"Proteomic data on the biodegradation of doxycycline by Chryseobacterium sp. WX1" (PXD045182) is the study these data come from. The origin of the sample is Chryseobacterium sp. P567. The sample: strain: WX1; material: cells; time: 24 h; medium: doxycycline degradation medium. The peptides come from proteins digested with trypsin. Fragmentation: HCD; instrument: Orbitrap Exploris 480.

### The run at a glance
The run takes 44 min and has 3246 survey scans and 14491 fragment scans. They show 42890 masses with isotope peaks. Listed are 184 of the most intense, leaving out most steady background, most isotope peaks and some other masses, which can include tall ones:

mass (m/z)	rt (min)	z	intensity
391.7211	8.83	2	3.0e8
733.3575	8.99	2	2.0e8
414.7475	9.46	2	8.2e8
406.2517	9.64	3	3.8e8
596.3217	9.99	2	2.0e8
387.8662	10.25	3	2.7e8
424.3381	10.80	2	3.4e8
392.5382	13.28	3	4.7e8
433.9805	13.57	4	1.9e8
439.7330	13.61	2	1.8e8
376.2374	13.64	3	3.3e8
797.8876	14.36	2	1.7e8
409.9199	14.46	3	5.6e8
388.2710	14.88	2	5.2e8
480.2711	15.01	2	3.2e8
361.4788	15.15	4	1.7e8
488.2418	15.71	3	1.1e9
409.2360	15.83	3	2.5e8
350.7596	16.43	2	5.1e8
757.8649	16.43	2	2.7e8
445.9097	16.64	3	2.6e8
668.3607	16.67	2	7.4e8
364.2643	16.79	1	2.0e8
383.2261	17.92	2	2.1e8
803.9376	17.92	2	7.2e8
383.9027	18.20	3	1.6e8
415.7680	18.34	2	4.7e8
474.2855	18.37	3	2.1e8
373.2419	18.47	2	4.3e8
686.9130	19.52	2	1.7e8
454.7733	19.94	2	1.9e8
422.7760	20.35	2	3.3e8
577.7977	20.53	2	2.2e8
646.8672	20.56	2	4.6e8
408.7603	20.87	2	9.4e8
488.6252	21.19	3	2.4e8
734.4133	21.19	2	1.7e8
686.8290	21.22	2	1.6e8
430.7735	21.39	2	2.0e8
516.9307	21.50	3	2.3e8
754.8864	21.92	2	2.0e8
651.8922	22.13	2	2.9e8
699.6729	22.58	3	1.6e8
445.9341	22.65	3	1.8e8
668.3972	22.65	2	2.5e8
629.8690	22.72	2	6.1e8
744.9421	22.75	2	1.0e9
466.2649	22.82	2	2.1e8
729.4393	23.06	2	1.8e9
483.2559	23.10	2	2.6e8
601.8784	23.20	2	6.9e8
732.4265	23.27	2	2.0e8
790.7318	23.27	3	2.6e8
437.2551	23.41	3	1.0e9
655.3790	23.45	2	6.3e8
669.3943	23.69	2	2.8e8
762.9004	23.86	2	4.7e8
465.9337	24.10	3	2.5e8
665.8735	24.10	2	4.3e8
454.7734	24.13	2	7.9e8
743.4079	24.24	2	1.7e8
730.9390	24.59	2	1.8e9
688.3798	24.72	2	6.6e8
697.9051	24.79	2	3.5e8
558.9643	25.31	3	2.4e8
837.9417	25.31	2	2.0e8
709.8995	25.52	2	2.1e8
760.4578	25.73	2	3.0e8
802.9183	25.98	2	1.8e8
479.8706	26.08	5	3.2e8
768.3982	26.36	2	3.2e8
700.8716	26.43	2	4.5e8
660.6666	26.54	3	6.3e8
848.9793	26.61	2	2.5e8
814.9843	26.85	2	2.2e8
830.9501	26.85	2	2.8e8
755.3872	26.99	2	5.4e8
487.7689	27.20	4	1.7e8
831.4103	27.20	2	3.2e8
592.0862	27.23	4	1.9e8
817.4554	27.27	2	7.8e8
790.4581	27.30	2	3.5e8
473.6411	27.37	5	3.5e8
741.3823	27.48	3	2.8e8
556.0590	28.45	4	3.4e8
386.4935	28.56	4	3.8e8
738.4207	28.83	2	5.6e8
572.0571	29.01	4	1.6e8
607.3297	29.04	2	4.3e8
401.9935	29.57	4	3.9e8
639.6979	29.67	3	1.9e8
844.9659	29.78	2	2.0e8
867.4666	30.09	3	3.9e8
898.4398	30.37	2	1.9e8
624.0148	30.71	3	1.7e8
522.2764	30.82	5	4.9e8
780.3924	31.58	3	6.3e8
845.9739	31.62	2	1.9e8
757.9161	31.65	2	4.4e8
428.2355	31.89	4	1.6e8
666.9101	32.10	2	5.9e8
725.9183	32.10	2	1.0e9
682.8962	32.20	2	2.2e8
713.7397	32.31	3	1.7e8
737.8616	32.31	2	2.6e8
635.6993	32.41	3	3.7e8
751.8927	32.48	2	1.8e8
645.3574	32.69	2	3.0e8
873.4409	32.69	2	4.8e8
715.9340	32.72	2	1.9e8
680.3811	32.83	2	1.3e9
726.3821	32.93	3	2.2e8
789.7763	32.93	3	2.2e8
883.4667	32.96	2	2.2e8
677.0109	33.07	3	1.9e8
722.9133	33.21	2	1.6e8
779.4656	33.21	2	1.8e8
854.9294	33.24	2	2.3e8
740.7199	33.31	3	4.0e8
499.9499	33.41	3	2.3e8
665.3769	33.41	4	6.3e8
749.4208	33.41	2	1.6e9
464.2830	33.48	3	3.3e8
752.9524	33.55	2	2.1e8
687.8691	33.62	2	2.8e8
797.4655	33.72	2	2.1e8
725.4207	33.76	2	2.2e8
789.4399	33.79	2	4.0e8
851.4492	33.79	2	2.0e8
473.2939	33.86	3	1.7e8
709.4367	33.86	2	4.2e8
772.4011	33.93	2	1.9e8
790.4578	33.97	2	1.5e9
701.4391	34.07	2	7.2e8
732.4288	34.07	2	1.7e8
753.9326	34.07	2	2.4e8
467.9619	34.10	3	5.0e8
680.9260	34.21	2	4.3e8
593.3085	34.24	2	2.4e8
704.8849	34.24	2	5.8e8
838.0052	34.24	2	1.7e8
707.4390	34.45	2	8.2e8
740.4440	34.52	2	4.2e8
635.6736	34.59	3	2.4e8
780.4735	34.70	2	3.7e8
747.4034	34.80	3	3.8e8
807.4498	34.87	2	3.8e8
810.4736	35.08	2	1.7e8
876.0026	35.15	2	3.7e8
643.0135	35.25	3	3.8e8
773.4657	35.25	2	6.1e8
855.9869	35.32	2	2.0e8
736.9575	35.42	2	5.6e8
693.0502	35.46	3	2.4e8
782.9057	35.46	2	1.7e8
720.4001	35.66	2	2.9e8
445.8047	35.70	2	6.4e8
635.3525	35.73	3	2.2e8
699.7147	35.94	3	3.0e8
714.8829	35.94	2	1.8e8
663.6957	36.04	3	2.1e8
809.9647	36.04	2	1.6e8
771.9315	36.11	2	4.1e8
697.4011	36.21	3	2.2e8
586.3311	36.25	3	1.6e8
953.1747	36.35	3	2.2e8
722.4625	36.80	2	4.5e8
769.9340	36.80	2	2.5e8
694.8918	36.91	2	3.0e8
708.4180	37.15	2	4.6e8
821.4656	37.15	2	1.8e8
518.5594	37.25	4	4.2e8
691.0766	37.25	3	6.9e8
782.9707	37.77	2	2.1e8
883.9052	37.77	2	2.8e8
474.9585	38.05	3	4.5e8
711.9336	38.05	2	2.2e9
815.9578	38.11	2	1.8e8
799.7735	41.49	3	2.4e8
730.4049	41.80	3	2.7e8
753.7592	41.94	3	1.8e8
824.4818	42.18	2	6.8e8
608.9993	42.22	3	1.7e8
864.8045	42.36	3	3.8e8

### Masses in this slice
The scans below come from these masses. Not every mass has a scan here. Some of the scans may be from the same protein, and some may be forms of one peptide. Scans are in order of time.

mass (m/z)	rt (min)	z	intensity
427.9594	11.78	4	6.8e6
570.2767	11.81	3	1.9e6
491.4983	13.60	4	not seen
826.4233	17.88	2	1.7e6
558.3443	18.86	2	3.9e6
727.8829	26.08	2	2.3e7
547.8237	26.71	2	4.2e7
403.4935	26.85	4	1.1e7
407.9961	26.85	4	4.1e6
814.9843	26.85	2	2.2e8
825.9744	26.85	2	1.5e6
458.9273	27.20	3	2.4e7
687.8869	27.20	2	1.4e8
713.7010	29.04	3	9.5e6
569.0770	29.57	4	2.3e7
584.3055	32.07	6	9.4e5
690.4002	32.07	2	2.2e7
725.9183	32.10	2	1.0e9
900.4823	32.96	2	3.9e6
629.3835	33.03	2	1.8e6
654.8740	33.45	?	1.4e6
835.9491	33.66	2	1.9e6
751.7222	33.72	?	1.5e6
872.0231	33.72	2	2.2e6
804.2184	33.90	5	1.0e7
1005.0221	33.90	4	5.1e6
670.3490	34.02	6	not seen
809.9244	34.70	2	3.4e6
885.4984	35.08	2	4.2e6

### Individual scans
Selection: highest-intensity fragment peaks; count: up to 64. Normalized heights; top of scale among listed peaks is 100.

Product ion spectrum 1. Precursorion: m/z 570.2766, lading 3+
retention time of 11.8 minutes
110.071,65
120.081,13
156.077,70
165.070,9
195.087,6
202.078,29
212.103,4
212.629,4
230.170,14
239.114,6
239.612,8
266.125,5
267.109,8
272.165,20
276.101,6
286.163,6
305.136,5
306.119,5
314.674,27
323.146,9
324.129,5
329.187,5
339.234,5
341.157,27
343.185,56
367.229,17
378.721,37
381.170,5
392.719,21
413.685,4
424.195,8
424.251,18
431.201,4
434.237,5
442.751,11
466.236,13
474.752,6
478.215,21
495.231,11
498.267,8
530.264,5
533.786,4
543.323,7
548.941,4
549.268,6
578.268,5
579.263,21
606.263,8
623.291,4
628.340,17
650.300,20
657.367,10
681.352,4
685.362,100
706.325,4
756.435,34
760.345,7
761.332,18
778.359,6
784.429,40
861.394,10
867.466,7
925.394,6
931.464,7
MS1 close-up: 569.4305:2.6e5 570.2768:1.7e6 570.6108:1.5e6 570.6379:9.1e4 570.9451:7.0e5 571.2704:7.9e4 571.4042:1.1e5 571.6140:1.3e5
Ions assigned:
mz,ion
156.08,y1
341.16,y3
478.22,y4
239.61,y4^2
579.26,y5
650.30,y6
778.36,y7
925.39,y8
367.23,b1
424.25,b2
212.63,b2^2
286.16,b3^2
628.34,b4
314.67,b4^2
685.36,b5
343.19,b5^2
784.43,b6
392.72,b6^2
931.46,b7
466.24,b7^2
530.26,b8^2
266.13,y2-18
267.11,y2-17
323.15,y3-18
324.13,y3-17
760.35,y7-18
761.33,y7-17
381.17,y7-17^2
861.39,y8-64
867.47,b7-64
339.23,a1
543.32,a3
657.37,a5
756.44,a6
548.94,parent-64^3
195.09,HG internal
239.11,TH internal
276.10,M[Oxidation]Q internal
424.20,THGQ internal
110.07,immonium H
120.08,immonium F
230.17,intact tag
Call: [TMT6plex]-HGFGGVM[Oxidation]QATHGQH
Match probability: 99%
From: Large ribosomal subunit protein uL3 (rplC, A0A1Z3W7B3, Chryseobacterium indologenes)

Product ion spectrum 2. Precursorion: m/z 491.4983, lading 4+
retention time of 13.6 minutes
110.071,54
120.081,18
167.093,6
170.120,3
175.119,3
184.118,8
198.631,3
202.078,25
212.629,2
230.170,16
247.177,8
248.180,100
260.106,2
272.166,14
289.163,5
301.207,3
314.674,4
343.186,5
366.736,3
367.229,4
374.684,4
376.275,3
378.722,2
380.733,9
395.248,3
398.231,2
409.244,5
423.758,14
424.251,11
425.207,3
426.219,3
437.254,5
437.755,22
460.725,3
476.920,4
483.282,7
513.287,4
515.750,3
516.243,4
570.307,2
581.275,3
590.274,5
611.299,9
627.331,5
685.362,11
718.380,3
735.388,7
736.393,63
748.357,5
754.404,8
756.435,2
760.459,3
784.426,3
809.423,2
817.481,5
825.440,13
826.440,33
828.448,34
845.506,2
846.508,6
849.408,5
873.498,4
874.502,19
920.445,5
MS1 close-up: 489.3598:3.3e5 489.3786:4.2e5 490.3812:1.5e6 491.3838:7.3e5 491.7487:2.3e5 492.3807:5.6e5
Relative to scan 1, this peptide measures about 254.16 Da heavier. Shared peaks include scan 1's b1, b2, b2^2, b4^2, b5, b5^2 and b6.
Ions assigned:
mz,ion
175.12,y1
289.16,y2
426.22,y3
611.30,y5
748.36,y6
374.68,y6^2
849.41,y7
425.21,y7^2
920.45,y8
460.73,y8^2
590.27,y10^2
367.23,b1
184.12,b1^2
424.25,b2
212.63,b2^2
314.67,b4^2
685.36,b5
343.19,b5^2
784.43,b6
515.75,y9-18^2
516.24,y9-17^2
581.28,y10-18^2
756.44,a6
110.07,immonium H
120.08,immonium F
230.17,intact tag
Call: [TMT6plex]-HGFGGVMQATHGQHNR
Match probability: 99%
From: Large ribosomal subunit protein uL3 (rplC, A0A1Z3W7B3, Chryseobacterium indologenes)

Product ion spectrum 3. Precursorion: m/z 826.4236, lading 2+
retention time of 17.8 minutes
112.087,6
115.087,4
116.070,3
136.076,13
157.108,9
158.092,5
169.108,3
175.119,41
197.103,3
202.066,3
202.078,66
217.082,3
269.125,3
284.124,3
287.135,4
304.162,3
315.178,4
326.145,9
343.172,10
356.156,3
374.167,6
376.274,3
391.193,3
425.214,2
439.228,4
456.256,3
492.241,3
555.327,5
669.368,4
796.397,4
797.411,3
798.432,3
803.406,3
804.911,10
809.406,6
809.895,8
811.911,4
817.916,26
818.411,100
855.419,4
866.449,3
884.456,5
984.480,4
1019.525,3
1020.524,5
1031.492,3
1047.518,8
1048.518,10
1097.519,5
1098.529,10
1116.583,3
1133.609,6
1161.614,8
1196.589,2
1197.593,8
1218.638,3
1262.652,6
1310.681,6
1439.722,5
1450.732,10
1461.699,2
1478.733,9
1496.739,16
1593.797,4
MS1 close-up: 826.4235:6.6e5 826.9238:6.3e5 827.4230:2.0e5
Ions assigned:
mz,ion
175.12,y1
304.16,y2
391.19,y3
492.24,y4
855.42,y7
1097.52,y9
1196.59,y10
343.17,b3
456.26,b4
555.33,b5
669.37,b6
884.46,b8
1047.52,b9
157.11,y1-18
158.09,y1-17
287.14,y2-17
374.17,y3-17
197.10,b2-17
326.15,b3-17
439.23,b4-17
866.45,b8-18
315.18,a3
1019.53,a9
817.92,parent-17^2
112.09,immonium R-17
136.08,immonium Y
1048.52,b9 13C
Call: RGEIVNQSYLTSER
Match probability: 99%
From: Elongation factor 4 (lepA, A0A411DS79, Chryseobacterium indologenes)

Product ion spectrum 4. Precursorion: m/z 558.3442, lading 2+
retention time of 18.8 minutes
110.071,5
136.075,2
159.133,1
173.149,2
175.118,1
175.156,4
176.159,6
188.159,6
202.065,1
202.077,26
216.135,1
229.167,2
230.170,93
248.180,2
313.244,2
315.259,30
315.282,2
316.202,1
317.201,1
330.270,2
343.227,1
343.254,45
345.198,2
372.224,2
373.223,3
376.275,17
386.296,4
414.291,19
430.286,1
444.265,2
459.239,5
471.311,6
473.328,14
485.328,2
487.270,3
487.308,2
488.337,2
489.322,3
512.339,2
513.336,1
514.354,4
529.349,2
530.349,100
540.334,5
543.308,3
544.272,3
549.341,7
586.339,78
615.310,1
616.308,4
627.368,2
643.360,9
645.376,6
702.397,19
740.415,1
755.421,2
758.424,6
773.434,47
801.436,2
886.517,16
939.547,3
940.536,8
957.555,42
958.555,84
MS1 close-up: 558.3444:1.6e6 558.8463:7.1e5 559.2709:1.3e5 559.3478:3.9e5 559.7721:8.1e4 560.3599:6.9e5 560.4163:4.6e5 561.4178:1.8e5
Ions assigned:
mz,ion
376.28,y1
473.33,y2
530.35,y3
645.38,y4
702.40,y5
773.43,y6
343.25,b1
414.29,b2
471.31,b3
586.34,b4
643.36,b5
740.42,b6
512.34,y3-18
627.37,y4-18
755.42,y6-18
315.26,a1
386.30,a2
549.34,parent-18^2
230.17,intact tag
Call: [TMT6plex]-IAGDGPK[TMT6plex]
Match probability: 99%
From: Glycosyltransferase (EU348_18970, A0A411DS39, Chryseobacterium indologenes)

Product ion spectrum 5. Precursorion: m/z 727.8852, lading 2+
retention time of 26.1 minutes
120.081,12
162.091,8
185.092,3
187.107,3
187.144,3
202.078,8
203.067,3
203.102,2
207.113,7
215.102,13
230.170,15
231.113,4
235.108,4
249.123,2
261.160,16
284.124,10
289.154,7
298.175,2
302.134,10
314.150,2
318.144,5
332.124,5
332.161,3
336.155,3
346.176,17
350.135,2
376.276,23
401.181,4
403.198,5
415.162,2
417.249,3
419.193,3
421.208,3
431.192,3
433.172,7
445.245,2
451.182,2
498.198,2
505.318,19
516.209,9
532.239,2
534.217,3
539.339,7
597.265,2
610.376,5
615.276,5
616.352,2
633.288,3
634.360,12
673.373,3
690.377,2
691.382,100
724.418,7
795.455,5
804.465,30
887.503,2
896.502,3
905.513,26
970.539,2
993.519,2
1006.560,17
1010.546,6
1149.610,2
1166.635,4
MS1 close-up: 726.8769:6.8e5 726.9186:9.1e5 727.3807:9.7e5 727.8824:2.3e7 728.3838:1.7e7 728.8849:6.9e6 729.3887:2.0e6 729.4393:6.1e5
Ions assigned:
mz,ion
376.28,y1
505.32,y2
634.36,y3
691.38,y4
804.47,y5
905.51,y6
1006.56,y7
215.10,b2
302.13,b3
616.35,y3-18
673.37,y4-18
887.50,y6-18
284.12,b3-18
431.19,b4-18
532.24,b5-18
633.29,b6-18
187.11,a2
185.09,TT-18 internal
203.07,DS internal
203.10,TT internal
207.11,SF-28 internal
231.11,FT-18 internal
235.11,SF internal
249.12,FT internal
318.14,SFT-18 internal
332.12,DSF-18 internal
336.16,SFT internal
350.14,DSF internal
451.18,DSFT internal
120.08,immonium F
230.17,intact tag
Call: VDSFTTIGEEK[TMT6plex]
Match probability: 99%
From: 3-deoxy-8-phosphooctulonate synthase (AOB46_11490, A0A0N0ZXP3, Chryseobacterium indologenes)

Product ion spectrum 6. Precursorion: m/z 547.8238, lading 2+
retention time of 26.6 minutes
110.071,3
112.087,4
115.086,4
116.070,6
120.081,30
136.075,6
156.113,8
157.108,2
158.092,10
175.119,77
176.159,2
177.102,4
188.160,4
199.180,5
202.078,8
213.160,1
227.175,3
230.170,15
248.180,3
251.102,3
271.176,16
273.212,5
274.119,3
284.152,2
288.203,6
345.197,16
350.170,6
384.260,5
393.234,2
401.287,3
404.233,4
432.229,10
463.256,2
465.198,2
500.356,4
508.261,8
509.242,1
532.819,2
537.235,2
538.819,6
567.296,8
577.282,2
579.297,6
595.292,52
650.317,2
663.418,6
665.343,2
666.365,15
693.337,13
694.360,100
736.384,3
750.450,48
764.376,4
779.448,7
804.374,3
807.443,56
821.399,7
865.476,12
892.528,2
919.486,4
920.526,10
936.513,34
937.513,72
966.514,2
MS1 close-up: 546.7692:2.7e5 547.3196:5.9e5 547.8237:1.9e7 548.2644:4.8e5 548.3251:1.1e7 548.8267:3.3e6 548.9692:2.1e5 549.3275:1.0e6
Ions assigned:
mz,ion
175.12,y1
288.20,y2
401.29,y3
500.36,y4
663.42,y5
750.45,y6
345.20,b1
432.23,b2
595.29,b3
694.36,b4
807.44,b5
920.53,b6
157.11,y1-18
158.09,y1-17
271.18,y2-17
384.26,y3-17
577.28,b3-18
404.23,a2
567.30,a3
666.37,a4
779.45,a5
892.53,a6
538.82,parent-18^2
199.18,II-28 internal
213.16,VI internal
227.18,II internal
251.10,SY internal
350.17,SYV internal
463.26,SYVI internal
112.09,immonium R-17
136.08,immonium Y
230.17,intact tag
Call: [TMT6plex]-N[Deamidated]SYVIIR
Match probability: 99%
From: Large ribosomal subunit protein uL3 (rplC, A0A1Z3W7B3, Chryseobacterium indologenes)

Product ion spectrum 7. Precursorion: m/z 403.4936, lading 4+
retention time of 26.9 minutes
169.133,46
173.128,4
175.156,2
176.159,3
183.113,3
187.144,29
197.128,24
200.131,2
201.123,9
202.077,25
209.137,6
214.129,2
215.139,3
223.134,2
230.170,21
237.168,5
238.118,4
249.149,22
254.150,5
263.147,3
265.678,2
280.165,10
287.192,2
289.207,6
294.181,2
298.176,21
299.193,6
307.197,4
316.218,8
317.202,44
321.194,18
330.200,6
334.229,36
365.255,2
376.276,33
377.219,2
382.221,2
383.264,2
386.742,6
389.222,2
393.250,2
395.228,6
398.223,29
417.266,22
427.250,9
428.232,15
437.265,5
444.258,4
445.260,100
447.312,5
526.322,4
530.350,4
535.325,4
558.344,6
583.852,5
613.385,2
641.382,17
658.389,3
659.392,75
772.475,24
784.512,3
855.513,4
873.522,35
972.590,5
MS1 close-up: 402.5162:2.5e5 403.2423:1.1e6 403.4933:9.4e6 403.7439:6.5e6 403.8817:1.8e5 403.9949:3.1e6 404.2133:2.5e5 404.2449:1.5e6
Ions assigned:
mz,ion
376.28,y1
447.31,y2
530.35,y3
265.68,y3^2
659.39,y4
330.20,y4^2
772.48,y5
386.74,y5^2
873.52,y6
437.27,y6^2
972.59,y7
535.33,y8^2
583.85,y9^2
317.20,b1
445.26,b2
641.38,y4-18
321.19,y4-18^2
855.51,y6-18
526.32,y8-18^2
427.25,b2-18
428.23,b2-17
289.21,a1
417.27,a2
169.13,PV-28 internal
173.13,VT-28 internal
183.11,VT-18 internal
187.14,TI-28 internal
197.13,PV internal
201.12,VT internal
215.14,TI internal
280.17,PVT-18 internal
294.18,PPV internal
298.18,PVT internal
395.23,PPVT internal
230.17,intact tag
Call: [TMT6plex]-SQPPVTIET[Dehydrated]AK[TMT6plex]
Match probability: 90%
From: C-type cytochrome (EU348_13255, A0A411DP69, Chryseobacterium indologenes)

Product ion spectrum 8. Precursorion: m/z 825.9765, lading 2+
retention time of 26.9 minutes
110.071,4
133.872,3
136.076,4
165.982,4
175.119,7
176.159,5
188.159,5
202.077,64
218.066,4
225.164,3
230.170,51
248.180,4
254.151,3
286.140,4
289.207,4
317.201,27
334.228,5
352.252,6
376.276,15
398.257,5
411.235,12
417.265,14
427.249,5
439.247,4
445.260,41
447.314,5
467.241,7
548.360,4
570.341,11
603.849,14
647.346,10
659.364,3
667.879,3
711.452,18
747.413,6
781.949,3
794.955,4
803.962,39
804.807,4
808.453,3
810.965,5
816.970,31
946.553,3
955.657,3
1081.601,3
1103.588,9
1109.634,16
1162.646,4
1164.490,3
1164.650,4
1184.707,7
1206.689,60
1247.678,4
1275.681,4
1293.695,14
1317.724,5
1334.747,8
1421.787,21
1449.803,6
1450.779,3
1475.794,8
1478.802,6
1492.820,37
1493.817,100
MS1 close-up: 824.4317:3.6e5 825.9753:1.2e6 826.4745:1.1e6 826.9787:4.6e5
Against scan 7, the neutral mass is about 39.99 Da heavier. The peaks in common include that scan's b1, b2, y1 and y2. Shifted by that mass, divided by the ion's charge: scan 7's y9^2 to 603.85.
Ions assigned:
mz,ion
376.28,y1
447.31,y2
548.36,y3
1109.63,y8
1206.69,y9
603.85,y9^2
1334.75,y10
667.88,y10^2
317.20,b1
445.26,b2
1103.59,b8
1275.68,b10
1317.72,y10-17
659.36,y10-17^2
427.25,b2-18
289.21,a1
417.27,a2
1247.68,a10
816.97,parent-18^2
230.17,intact tag
Call: [TMT6plex]-SQPPVTIETAK[TMT6plex], carrying a sodium ion in place of a proton (+21.982 Da) at an undetermined site
Match probability: 90%
From: C-type cytochrome (EU348_13255, A0A411DP69, Chryseobacterium indologenes)

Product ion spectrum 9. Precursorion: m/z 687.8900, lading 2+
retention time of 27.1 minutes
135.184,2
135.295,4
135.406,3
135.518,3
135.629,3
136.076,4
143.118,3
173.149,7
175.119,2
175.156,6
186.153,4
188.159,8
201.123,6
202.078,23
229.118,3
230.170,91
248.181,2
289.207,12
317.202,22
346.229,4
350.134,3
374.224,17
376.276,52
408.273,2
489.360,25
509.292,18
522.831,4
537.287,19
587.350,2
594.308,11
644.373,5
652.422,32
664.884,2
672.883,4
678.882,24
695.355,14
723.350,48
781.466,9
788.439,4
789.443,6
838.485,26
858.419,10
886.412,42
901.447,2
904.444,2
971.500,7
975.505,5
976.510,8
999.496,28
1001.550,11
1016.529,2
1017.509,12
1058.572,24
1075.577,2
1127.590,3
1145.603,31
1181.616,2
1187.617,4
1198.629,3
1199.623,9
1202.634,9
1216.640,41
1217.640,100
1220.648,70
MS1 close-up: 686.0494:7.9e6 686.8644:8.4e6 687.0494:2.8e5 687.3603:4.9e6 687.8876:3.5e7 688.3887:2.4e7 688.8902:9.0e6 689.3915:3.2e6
Ions assigned:
mz,ion
376.28,y1
489.36,y2
652.42,y3
781.47,y4
838.49,y5
1001.55,y6
1058.57,y7
317.20,b1
374.22,b2
537.29,b3
594.31,b4
723.35,b5
886.41,b6
999.50,b7
289.21,a1
346.23,a2
509.29,a3
695.36,a5
858.42,a6
971.50,a7
678.88,parent-18^2
350.13,YGE internal
136.08,immonium Y
230.17,intact tag
Call: [TMT6plex]-SGYGEYLK[TMT6plex]
Match probability: 99%
From: Glucose-1-phosphate thymidylyltransferase (rfbA, A0A411DR41, Chryseobacterium indologenes)

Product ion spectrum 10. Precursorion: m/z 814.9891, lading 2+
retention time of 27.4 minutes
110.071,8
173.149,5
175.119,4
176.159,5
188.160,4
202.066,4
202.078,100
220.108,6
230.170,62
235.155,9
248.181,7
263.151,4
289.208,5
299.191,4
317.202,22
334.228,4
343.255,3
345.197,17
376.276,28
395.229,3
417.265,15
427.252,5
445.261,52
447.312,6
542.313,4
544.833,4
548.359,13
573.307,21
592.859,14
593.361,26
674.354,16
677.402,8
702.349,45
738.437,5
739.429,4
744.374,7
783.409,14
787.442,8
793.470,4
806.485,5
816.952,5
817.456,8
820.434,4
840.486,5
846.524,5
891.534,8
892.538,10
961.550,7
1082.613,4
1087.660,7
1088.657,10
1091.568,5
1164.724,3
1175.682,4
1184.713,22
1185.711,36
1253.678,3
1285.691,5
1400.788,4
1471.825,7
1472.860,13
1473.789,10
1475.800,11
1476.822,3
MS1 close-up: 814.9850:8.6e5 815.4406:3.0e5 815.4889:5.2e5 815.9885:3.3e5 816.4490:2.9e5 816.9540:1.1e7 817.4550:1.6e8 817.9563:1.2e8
Against scan 7, this peptide measures about 18.02 Da heavier. The peaks in common include that scan's b1, b2, y1 and y2. Moved by the same mass, divided by the ion's charge: scan 7's y3 to 548.36, y4 to 677.40, y6 to 891.53, y9^2 to 592.86.
Ions assigned:
mz,ion
376.28,y1
447.31,y2
548.36,y3
677.40,y4
891.53,y6
1087.66,y8
1184.71,y9
592.86,y9^2
317.20,b1
445.26,b2
542.31,b3
738.44,b5
427.25,b2-18
289.21,a1
417.27,a2
395.23,PPVT internal
230.17,intact tag
892.54,y6 13C
1088.66,y8 13C
Call: [TMT6plex]-SQPPVTIETAK[TMT6plex]
Match probability: 90%
From: C-type cytochrome (EU348_13255, A0A411DP69, Chryseobacterium indologenes)

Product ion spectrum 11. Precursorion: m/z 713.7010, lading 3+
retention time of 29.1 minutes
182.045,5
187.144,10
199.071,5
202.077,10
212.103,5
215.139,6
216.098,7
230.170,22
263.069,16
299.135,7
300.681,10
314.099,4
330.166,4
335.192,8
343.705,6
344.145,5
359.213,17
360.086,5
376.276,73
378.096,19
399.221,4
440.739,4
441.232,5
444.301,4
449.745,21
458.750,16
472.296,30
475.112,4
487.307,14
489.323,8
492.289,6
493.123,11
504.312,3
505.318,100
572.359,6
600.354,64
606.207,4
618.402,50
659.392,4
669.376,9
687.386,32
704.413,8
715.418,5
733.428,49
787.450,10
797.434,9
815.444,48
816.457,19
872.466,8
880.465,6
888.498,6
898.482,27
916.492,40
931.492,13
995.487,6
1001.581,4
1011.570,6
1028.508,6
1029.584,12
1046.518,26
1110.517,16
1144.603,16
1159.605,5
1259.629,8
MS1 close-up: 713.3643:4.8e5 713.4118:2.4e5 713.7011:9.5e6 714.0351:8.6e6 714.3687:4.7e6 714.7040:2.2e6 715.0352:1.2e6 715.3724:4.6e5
Ions assigned:
mz,ion
376.28,y1
505.32,y2
618.40,y3
733.43,y4
880.47,y5
440.74,y5^2
995.49,y6
1110.52,y7
359.21,b1
472.30,b2
600.35,b3
687.39,b4
815.44,b5
916.49,b6
1029.58,b7
1144.60,b8
1259.63,b9
487.31,y2-18
715.42,y4-18
931.49,y6-64
1046.52,y7-64
1159.61,y8-64
669.38,b4-18
797.43,b5-18
898.48,b6-18
1011.57,b7-18
444.30,a2
572.36,a3
659.39,a4
787.45,a5
888.50,a6
1001.58,a7
187.14,TL-28 internal
215.14,TL internal
216.10,QS internal
263.07,DM[Oxidation] internal
330.17,TLD internal
344.15,LDD internal
378.10,DDM[Oxidation] internal
493.12,DDM[Oxidation]D internal
230.17,intact tag
Call: [TMT6plex]-ELQSQTLDDM[Oxidation]DLEK[TMT6plex]
Match probability: 99%
From: Elongation factor 4 (lepA, A0A411DS79, Chryseobacterium indologenes)

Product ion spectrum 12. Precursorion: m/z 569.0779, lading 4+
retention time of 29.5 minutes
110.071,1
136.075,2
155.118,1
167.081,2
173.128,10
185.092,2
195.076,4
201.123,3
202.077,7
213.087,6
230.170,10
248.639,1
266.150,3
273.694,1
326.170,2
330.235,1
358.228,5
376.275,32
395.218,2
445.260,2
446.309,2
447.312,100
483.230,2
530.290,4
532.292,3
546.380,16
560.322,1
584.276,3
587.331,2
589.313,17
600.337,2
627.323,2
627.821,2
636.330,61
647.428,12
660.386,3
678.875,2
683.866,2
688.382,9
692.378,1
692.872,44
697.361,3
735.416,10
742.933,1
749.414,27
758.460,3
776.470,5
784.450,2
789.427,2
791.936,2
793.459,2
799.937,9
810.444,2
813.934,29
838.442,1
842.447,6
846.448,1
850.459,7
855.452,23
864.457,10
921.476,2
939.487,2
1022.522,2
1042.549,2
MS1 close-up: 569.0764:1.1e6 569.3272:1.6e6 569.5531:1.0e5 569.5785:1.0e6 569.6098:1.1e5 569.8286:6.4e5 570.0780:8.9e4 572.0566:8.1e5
Ions assigned:
mz,ion
376.28,y1
447.31,y2
546.38,y3
273.69,y3^2
647.43,y4
776.47,y5
742.93,y12^2
793.46,y13^2
358.23,b1
445.26,b2
532.29,b3
589.31,b4
688.38,b5
789.43,b6
846.45,b7
530.29,b9^2
636.33,b11^2
692.87,b12^2
749.41,b13^2
813.93,b14^2
864.46,b15^2
758.46,y5-18
784.45,y13-18^2
1042.55,b9-17
627.32,b11-18^2
627.82,b11-17^2
683.87,b12-18^2
855.45,b15-18^2
330.24,a1
660.39,a5
173.13,VT-28 internal
185.09,PD-28 internal
201.12,VT internal
213.09,PD internal
326.17,PDL internal
230.17,intact tag
Call: [TMT6plex]-QSSGVTGGRPDLIETVAK[TMT6plex]
Match probability: 99%
From: 3-deoxy-8-phosphooctulonate synthase (AOB46_11490, A0A0N0ZXP3, Chryseobacterium indologenes)

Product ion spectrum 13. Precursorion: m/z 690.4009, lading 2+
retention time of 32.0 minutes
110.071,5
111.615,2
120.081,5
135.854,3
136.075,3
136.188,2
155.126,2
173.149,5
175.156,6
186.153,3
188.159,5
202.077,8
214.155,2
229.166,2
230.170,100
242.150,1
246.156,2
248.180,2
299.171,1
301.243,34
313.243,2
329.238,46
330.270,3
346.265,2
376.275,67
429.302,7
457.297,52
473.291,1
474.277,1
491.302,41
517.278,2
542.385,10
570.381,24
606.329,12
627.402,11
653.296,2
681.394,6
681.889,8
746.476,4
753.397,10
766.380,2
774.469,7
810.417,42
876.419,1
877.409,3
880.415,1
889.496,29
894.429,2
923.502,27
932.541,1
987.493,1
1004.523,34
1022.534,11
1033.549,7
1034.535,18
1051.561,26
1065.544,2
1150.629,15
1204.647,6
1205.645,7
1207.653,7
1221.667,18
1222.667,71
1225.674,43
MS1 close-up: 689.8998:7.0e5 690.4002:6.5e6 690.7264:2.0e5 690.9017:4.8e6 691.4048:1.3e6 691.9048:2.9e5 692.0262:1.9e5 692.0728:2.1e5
Ions assigned:
mz,ion
376.28,y1
491.30,y2
606.33,y3
753.40,y4
810.42,y5
923.50,y6
1051.56,y7
329.24,b1
457.30,b2
570.38,b3
627.40,b4
774.47,b5
889.50,b6
1004.52,b7
473.29,y2-18
474.28,y2-17
1033.55,y7-18
1034.54,y7-17
517.28,y7-18^2
987.49,b7-17
301.24,a1
429.30,a2
542.39,a3
746.48,a5
681.39,parent-18^2
681.89,parent-17^2
214.16,QL-28 internal
242.15,QL internal
299.17,QLG internal
120.08,immonium F
230.17,intact tag
Call: [TMT6plex]-VQLGFDDK[TMT6plex]
Match probability: 99%
From: Large ribosomal subunit protein uL3 (rplC, A0A1Z3W7B3, Chryseobacterium indologenes)

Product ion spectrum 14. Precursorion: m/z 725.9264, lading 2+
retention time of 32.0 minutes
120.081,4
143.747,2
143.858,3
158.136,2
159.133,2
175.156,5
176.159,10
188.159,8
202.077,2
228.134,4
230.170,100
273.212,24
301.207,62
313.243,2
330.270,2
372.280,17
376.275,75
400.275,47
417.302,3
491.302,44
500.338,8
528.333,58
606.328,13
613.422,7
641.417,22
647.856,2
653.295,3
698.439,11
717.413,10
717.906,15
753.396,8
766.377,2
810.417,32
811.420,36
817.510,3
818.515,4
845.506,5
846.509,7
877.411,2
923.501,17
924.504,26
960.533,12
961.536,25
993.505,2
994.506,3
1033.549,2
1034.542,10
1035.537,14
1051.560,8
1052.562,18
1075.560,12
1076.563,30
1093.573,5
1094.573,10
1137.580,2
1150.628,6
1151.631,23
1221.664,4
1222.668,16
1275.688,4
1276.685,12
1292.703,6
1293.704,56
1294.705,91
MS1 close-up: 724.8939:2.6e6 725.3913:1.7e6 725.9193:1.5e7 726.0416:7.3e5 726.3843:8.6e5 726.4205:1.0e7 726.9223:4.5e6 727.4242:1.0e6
Against scan 13, the neutral mass is about 71.05 Da heavier. Shared peaks include scan 13's y1, y2, y3, y4, y5, y6 and y7. Shifted by that mass: that scan's b3 to 641.42 (b4 here), b4 to 698.44 (b5 here), b5 to 845.51 (b6 here), b6 to 960.53 (b7 here), b7 to 1075.56 (b8 here).
Ions assigned:
mz,ion
376.28,y1
491.30,y2
606.33,y3
753.40,y4
810.42,y5
923.50,y6
1051.56,y7
1150.63,y8
301.21,b1
400.28,b2
528.33,b3
641.42,b4
698.44,b5
845.51,b6
960.53,b7
1075.56,b8
1033.55,y7-18
1034.54,y7-17
273.21,a1
372.28,a2
500.34,a3
613.42,a4
817.51,a6
228.13,VQ internal
120.08,immonium F
230.17,intact tag
Call: [TMT6plex]-AVQLGFDDK[TMT6plex]
Match probability: 90%
From: Large ribosomal subunit protein uL3 (rplC, A0A1Z3W7B3, Chryseobacterium indologenes)

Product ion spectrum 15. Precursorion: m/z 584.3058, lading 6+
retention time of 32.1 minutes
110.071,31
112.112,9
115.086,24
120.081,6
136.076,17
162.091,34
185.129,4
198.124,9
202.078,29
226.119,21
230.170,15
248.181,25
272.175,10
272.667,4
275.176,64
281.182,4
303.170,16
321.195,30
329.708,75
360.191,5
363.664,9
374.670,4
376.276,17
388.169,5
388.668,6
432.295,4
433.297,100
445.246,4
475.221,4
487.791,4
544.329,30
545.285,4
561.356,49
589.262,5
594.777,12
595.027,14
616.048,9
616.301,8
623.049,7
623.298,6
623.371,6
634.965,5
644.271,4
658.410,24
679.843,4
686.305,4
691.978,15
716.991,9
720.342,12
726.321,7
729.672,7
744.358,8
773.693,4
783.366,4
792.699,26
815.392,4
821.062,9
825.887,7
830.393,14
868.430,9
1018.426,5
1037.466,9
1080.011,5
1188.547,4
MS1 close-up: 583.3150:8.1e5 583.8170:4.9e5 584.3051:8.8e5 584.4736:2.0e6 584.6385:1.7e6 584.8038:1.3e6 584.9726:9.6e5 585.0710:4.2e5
Ions assigned: no assignments
Call: unknown

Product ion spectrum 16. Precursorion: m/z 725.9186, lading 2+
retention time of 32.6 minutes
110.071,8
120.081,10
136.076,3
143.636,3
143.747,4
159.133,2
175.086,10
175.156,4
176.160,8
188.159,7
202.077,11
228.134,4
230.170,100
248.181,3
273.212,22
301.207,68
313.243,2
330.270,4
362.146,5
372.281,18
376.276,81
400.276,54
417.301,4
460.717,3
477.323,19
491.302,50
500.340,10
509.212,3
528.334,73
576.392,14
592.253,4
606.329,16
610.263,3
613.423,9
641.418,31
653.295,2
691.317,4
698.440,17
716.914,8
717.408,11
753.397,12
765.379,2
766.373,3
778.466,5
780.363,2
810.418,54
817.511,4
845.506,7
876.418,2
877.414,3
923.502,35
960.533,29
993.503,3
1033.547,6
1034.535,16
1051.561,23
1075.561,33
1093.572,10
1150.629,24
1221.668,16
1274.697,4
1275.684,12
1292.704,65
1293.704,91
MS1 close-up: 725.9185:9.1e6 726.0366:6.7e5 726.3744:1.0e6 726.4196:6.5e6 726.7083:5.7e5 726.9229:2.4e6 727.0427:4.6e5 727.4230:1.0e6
Same precursor as scan 14. The peaks in common include scan 14's y1, y2, y3, y4, y5, y6, y7 and y8.
Ions assigned:
mz,ion
376.28,y1
491.30,y2
606.33,y3
753.40,y4
810.42,y5
923.50,y6
1051.56,y7
1150.63,y8
301.21,b1
400.28,b2
528.33,b3
641.42,b4
698.44,b5
845.51,b6
960.53,b7
1075.56,b8
1033.55,y7-18
1034.54,y7-17
273.21,a1
372.28,a2
500.34,a3
613.42,a4
817.51,a6
716.91,parent-18^2
717.41,parent-17^2
228.13,VQ internal
120.08,immonium F
230.17,intact tag
Call: [TMT6plex]-AVQLGFDDK[TMT6plex]
Match probability: 99%
From: Large ribosomal subunit protein uL3 (rplC, A0A1Z3W7B3, Chryseobacterium indologenes)

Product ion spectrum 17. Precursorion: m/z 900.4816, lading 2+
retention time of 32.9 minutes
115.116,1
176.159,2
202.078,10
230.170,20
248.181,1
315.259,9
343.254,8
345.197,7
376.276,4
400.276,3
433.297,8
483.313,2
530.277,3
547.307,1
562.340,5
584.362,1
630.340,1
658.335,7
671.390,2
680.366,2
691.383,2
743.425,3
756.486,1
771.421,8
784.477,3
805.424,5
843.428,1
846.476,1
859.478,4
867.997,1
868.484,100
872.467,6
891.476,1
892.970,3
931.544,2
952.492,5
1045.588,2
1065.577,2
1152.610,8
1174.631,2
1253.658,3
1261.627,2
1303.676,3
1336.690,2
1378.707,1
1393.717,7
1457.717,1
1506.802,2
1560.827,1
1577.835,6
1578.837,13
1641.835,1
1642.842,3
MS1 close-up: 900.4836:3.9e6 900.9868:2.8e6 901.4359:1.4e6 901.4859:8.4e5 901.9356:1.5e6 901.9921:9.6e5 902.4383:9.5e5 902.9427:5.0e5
Ions assigned:
mz,ion
376.28,y1
433.30,y2
562.34,y3
691.38,y4
805.42,y5
952.49,y6
1065.58,y7
1152.61,y8
1253.66,y9
1457.72,y11
343.25,b1
400.28,b2
547.31,b3
1336.69,y10-64
1393.72,y11-64
483.31,b3-64
584.36,b4-64
671.39,b5-64
784.48,b6-64
931.54,b7-64
1045.59,b8-64
1174.63,b9-64
1303.68,b10-64
315.26,a1
868.48,parent-64^2
891.48,parent-18^2
230.17,intact tag
Call: [TMT6plex]-IGM[Oxidation]TSLFNEEGK[TMT6plex]
Match probability: 99%
From: Large ribosomal subunit protein uL3 (rplC, A0A1Z3W7B3, Chryseobacterium indologenes)

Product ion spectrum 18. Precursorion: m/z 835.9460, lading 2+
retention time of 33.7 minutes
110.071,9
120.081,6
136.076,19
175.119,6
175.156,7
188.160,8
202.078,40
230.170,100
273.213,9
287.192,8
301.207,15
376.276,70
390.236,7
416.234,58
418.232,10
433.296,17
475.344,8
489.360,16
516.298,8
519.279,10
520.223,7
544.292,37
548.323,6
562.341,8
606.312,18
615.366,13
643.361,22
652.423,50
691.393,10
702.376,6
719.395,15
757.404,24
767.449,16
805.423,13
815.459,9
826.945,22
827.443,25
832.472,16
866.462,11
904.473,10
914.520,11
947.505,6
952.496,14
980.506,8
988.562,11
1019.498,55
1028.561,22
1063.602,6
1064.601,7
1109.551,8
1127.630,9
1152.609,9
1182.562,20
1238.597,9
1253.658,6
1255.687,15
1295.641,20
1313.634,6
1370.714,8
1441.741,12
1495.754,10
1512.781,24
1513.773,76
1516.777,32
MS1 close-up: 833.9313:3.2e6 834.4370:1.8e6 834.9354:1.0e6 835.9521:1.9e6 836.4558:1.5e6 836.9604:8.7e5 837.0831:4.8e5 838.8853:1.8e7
Compared with scan 17, this peptide measures about 129.07 Da lighter. Shared peaks include that scan's y1, y2, y3, y5, y6, y8 and y9. Shifted by that mass: scan 17's b3 to 418.23 (b2 here).
Ions assigned:
mz,ion
376.28,y1
433.30,y2
562.34,y3
805.42,y5
952.50,y6
1152.61,y8
1253.66,y9
287.19,b1
418.23,b2
519.28,b3
606.31,b4
719.40,b5
866.46,b6
980.51,b7
1109.55,b8
1238.60,b9
390.24,a2
826.95,parent-18^2
120.08,immonium F
230.17,intact tag
827.44,parent-18^2 13C
Call: [TMT6plex]-GMTSLFNEEGK[TMT6plex]
Match probability: 99%
From: Large ribosomal subunit protein uL3 (rplC, A0A1Z3W7B3, Chryseobacterium indologenes)

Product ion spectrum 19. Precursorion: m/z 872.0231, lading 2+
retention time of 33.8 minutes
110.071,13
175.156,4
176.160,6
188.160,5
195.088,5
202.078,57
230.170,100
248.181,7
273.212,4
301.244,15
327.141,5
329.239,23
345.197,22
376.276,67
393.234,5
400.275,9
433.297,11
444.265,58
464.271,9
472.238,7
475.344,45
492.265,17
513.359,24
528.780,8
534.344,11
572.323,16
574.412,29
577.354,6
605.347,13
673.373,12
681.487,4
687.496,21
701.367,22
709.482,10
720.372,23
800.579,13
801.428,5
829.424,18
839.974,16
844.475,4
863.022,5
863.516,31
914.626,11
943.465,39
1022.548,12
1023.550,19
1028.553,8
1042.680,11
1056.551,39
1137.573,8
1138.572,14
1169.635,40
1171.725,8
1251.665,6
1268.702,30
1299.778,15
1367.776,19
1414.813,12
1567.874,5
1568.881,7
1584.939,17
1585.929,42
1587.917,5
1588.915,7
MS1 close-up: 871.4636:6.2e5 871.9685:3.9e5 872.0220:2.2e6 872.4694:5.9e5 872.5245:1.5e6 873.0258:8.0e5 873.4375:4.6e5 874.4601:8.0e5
Ions assigned:
mz,ion
376.28,y1
475.34,y2
574.41,y3
687.50,y4
800.58,y5
914.63,y6
1042.68,y7
1171.73,y8
1299.78,y9
1414.81,y10
329.24,b1
444.27,b2
572.32,b3
701.37,b4
829.42,b5
943.47,b6
1056.55,b7
1169.64,b8
1268.70,b9
1367.78,b10
577.35,y8-18^2
1251.67,b9-17
301.24,a1
673.37,a4
801.43,a5
1028.55,a7
863.02,parent-18^2
863.52,parent-17^2
230.17,intact tag
Call: [TMT6plex]-VDQEQNLLVVK[TMT6plex]
Match probability: 99%
From: Large ribosomal subunit protein uL3 (rplC, A0A1Z3W7B3, Chryseobacterium indologenes)

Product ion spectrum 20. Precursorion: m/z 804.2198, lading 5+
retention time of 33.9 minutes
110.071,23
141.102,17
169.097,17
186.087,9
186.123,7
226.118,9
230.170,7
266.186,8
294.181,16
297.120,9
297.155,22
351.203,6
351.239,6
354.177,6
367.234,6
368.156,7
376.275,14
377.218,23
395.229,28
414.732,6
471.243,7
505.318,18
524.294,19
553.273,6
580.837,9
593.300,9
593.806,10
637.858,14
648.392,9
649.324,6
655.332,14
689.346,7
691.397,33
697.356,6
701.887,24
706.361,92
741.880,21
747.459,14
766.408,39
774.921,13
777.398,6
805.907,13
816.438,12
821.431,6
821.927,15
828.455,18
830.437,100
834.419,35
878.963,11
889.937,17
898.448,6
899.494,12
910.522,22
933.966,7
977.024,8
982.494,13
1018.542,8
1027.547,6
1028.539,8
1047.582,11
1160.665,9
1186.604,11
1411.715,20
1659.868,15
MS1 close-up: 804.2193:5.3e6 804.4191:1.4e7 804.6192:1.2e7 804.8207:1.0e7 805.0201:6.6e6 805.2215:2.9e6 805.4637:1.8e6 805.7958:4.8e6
Ions assigned:
mz,ion
376.28,y1
505.32,y2
691.40,y3
828.46,y4
414.73,y4^2
899.49,y5
1028.54,y6
1186.60,y8
593.81,y8^2
1411.72,y10
706.36,y10^2
471.24,y10^3
741.88,y11^2
777.40,y12^2
805.91,y13^2
834.42,y14^2
898.45,y15^2
933.97,y16^2
982.49,y17^2
655.33,y17^3
648.39,b4
747.46,b5
910.52,b6
1047.58,b7
524.29,b7^2
1160.67,b8
580.84,b8^2
637.86,b9^2
701.89,b10^2
766.41,b11^2
1659.87,b12
830.44,b12^2
878.96,b13^2
977.02,b15^2
1027.55,b16^2
649.32,y9-17^2
697.36,y10-18^2
889.94,y15-17^2
821.43,b12-18^2
821.93,b12-17^2
1018.54,b16-18^2
141.10,PA-28 internal
169.10,PA internal
186.09,QG internal
226.12,QP internal
294.18,PPV internal
297.16,PAQ internal
354.18,PAQG internal
395.23,PPVT internal
110.07,immonium H
230.17,intact tag
Call: [TMT6plex]-IAAYVYHINQEQPPVTPAQGGAAPQGTEAHWEK[TMT6plex]
Match probability: 99%
From: C-type cytochrome (EU348_13255, A0A411DP69, Chryseobacterium indologenes)

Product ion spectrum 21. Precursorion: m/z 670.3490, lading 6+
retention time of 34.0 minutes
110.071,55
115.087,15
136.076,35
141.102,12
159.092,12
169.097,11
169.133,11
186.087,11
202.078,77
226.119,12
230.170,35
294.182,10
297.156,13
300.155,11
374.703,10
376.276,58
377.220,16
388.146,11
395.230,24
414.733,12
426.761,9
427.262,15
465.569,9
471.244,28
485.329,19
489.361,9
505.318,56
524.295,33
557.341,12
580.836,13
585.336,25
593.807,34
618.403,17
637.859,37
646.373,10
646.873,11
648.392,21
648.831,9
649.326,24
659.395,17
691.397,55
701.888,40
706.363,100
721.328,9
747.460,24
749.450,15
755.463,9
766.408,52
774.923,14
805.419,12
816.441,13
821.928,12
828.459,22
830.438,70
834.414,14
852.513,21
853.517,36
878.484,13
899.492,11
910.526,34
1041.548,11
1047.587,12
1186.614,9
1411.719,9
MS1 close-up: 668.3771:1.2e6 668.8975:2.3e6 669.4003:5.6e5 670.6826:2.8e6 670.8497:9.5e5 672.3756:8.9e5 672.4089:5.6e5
The same neutral mass as scan 20, at another charge and at about the same time. The peaks in common include that scan's y4^2, y5, y8, y8^2, y10, y10^2, y10^3 and y14^2.
Ions assigned:
mz,ion
376.28,y1
505.32,y2
691.40,y3
828.46,y4
414.73,y4^2
899.49,y5
1186.61,y8
593.81,y8^2
1411.72,y10
706.36,y10^2
471.24,y10^3
834.41,y14^2
485.33,b3
648.39,b4
747.46,b5
910.53,b6
1047.59,b7
524.30,b7^2
580.84,b8^2
637.86,b9^2
701.89,b10^2
766.41,b11^2
830.44,b12^2
648.83,y9-18^2
649.33,y9-17^2
821.93,b12-17^2
141.10,PA-28 internal
169.10,PA internal
186.09,QG internal
226.12,QP internal
294.18,PPV internal
297.16,PAQ internal
395.23,PPVT internal
110.07,immonium H
136.08,immonium Y
159.09,immonium W
230.17,intact tag
Call: [TMT6plex]-IAAYVYHINQEQPPVTPAQGGAAPQGTEAHWEK[TMT6plex]
Match probability: 99%
From: C-type cytochrome (EU348_13255, A0A411DP69, Chryseobacterium indologenes)

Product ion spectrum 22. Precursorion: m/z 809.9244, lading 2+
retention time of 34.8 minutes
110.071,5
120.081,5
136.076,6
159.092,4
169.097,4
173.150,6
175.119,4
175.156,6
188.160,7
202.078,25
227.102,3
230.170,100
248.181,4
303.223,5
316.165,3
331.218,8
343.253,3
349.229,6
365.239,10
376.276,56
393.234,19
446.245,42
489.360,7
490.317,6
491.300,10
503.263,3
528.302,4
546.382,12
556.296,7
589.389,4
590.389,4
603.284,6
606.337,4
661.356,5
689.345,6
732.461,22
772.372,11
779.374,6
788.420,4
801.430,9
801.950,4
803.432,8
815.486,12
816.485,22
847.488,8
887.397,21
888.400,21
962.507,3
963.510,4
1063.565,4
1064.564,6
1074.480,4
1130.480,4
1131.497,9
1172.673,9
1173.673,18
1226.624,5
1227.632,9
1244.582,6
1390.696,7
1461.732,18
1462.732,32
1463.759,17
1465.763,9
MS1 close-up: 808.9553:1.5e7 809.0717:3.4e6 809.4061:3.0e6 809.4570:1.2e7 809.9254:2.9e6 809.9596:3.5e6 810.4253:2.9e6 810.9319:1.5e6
Ions assigned:
mz,ion
376.28,y1
489.36,y2
546.38,y3
732.46,y4
847.49,y5
962.51,y6
1063.57,y7
1226.62,y8
393.23,b1
556.30,b2
772.37,b4
887.40,b5
365.24,a1
528.30,a2
136.08,immonium Y
159.09,immonium W
230.17,intact tag
888.40,b5 13C
963.51,y6 13C
Call: [TMT6plex]-YYTDDWGLK[TMT6plex]
Match probability: 90%
From: DUF3570 domain-containing protein (EG352_07665, A0AAD1DVA4, Chryseobacterium indologenes)

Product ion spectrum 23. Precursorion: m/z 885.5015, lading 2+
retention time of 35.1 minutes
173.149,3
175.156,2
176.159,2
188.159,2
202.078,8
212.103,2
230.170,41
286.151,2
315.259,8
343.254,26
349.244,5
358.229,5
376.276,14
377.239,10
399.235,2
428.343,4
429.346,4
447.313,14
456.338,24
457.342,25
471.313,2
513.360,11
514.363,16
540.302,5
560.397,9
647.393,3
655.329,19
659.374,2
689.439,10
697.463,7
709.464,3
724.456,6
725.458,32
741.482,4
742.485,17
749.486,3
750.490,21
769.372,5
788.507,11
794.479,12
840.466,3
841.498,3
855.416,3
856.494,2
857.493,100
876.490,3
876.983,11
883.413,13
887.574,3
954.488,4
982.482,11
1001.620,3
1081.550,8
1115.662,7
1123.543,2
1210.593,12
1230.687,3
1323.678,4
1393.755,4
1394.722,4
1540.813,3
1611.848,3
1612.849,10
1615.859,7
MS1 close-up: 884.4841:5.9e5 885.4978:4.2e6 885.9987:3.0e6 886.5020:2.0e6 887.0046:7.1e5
Ions assigned:
mz,ion
376.28,y1
447.31,y2
560.40,y3
689.44,y4
788.51,y5
887.57,y6
1001.62,y7
1115.66,y8
1230.69,y9
1393.76,y10
377.24,b1
540.30,b2
655.33,b3
769.37,b4
883.41,b5
982.48,b6
1081.55,b7
1210.59,b8
1323.68,b9
1394.72,b10
349.24,a1
855.42,a5
954.49,a6
876.49,parent-18^2
876.98,parent-17^2
230.17,intact tag
Call: [TMT6plex]-FYDNNVVEIAK[TMT6plex]
Match probability: 90%
From: Glucose-1-phosphate thymidylyltransferase (rfbA, A0A411DR41, Chryseobacterium indologenes)

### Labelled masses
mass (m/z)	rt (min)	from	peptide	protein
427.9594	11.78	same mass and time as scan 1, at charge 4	[TMT6plex]-HGFGGVM[Oxidation]QATHGQH	rplC
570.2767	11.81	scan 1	[TMT6plex]-HGFGGVM[Oxidation]QATHGQH	rplC
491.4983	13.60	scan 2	[TMT6plex]-HGFGGVMQATHGQHNR	rplC
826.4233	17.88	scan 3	RGEIVNQSYLTSER	lepA
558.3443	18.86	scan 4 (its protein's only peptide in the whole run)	[TMT6plex]-IAGDGPK[TMT6plex]	Glycosyltransferase (A0A411DS39) (rests on one peptide)
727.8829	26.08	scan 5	VDSFTTIGEEK[TMT6plex]	3-deoxy-8-phosphooctulonate synthase (A0A0N0ZXP3)
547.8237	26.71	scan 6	[TMT6plex]-N[Deamidated]SYVIIR	rplC
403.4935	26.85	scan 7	[TMT6plex]-SQPPVTIET[Dehydrated]AK[TMT6plex]	C-type cytochrome (A0A411DP69)
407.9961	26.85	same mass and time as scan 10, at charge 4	[TMT6plex]-SQPPVTIETAK[TMT6plex]	C-type cytochrome (A0A411DP69)
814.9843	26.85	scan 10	[TMT6plex]-SQPPVTIETAK[TMT6plex]	C-type cytochrome (A0A411DP69)
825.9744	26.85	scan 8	[TMT6plex]-SQPPVTIETAK[TMT6plex] and a sodium ion in place of a proton (+21.982 Da), position not fixed by the fragments	C-type cytochrome (A0A411DP69)
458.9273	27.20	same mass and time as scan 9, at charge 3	[TMT6plex]-SGYGEYLK[TMT6plex]	rfbA
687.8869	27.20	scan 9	[TMT6plex]-SGYGEYLK[TMT6plex]	rfbA
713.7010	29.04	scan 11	[TMT6plex]-ELQSQTLDDM[Oxidation]DLEK[TMT6plex]	lepA
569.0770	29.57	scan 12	[TMT6plex]-QSSGVTGGRPDLIETVAK[TMT6plex]	3-deoxy-8-phosphooctulonate synthase (A0A0N0ZXP3)
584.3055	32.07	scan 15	unassigned	-
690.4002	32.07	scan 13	[TMT6plex]-VQLGFDDK[TMT6plex]	rplC
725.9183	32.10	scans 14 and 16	[TMT6plex]-AVQLGFDDK[TMT6plex]	rplC
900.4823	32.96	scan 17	[TMT6plex]-IGM[Oxidation]TSLFNEEGK[TMT6plex]	rplC
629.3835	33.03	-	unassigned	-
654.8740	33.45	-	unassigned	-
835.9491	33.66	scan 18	[TMT6plex]-GMTSLFNEEGK[TMT6plex]	rplC
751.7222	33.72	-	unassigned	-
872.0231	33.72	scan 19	[TMT6plex]-VDQEQNLLVVK[TMT6plex]	rplC
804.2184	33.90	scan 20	[TMT6plex]-IAAYVYHINQEQPPVTPAQGGAAPQGTEAHWEK[TMT6plex]	C-type cytochrome (A0A411DP69)
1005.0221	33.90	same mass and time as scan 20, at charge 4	[TMT6plex]-IAAYVYHINQEQPPVTPAQGGAAPQGTEAHWEK[TMT6plex]	C-type cytochrome (A0A411DP69)
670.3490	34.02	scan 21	[TMT6plex]-IAAYVYHINQEQPPVTPAQGGAAPQGTEAHWEK[TMT6plex]	C-type cytochrome (A0A411DP69)
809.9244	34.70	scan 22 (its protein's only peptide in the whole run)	[TMT6plex]-YYTDDWGLK[TMT6plex]	DUF3570 domain-containing protein (A0AAD1DVA4) (rests on one peptide)
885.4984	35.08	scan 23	[TMT6plex]-FYDNNVVEIAK[TMT6plex]	rfbA

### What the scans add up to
- Scans 1, 2, 6, 13, 14, 16, 17, 18 and 19: 8 peptides of Large ribosomal subunit protein uL3 (rplC, A0A1Z3W7B3, Chryseobacterium indologenes). These scans cover residues 9-20, 47-55, 125-140, 181-191 and 199-205 of its 208 residues.
- Scans 3 and 11: 2 peptides of Elongation factor 4 (lepA, A0A411DS79, Chryseobacterium indologenes). These scans cover residues 35-48 and 427-440 of its 598 residues.
- Scans 5 and 12: 2 peptides of 3-deoxy-8-phosphooctulonate synthase (AOB46_11490, A0A0N0ZXP3, Chryseobacterium indologenes). These scans cover residues 63-73 and 203-220 of its 269 residues.
- Scans 7, 8, 10, 20 and 21: 2 peptides of C-type cytochrome (EU348_13255, A0A411DP69, Chryseobacterium indologenes). These scans cover residues 169-179 and 260-292 of its 293 residues.
- Scans 9 and 23: 2 peptides of Glucose-1-phosphate thymidylyltransferase (rfbA, A0A411DR41, Chryseobacterium indologenes). These scans cover residues 174-184 and 275-282 of its 287 residues.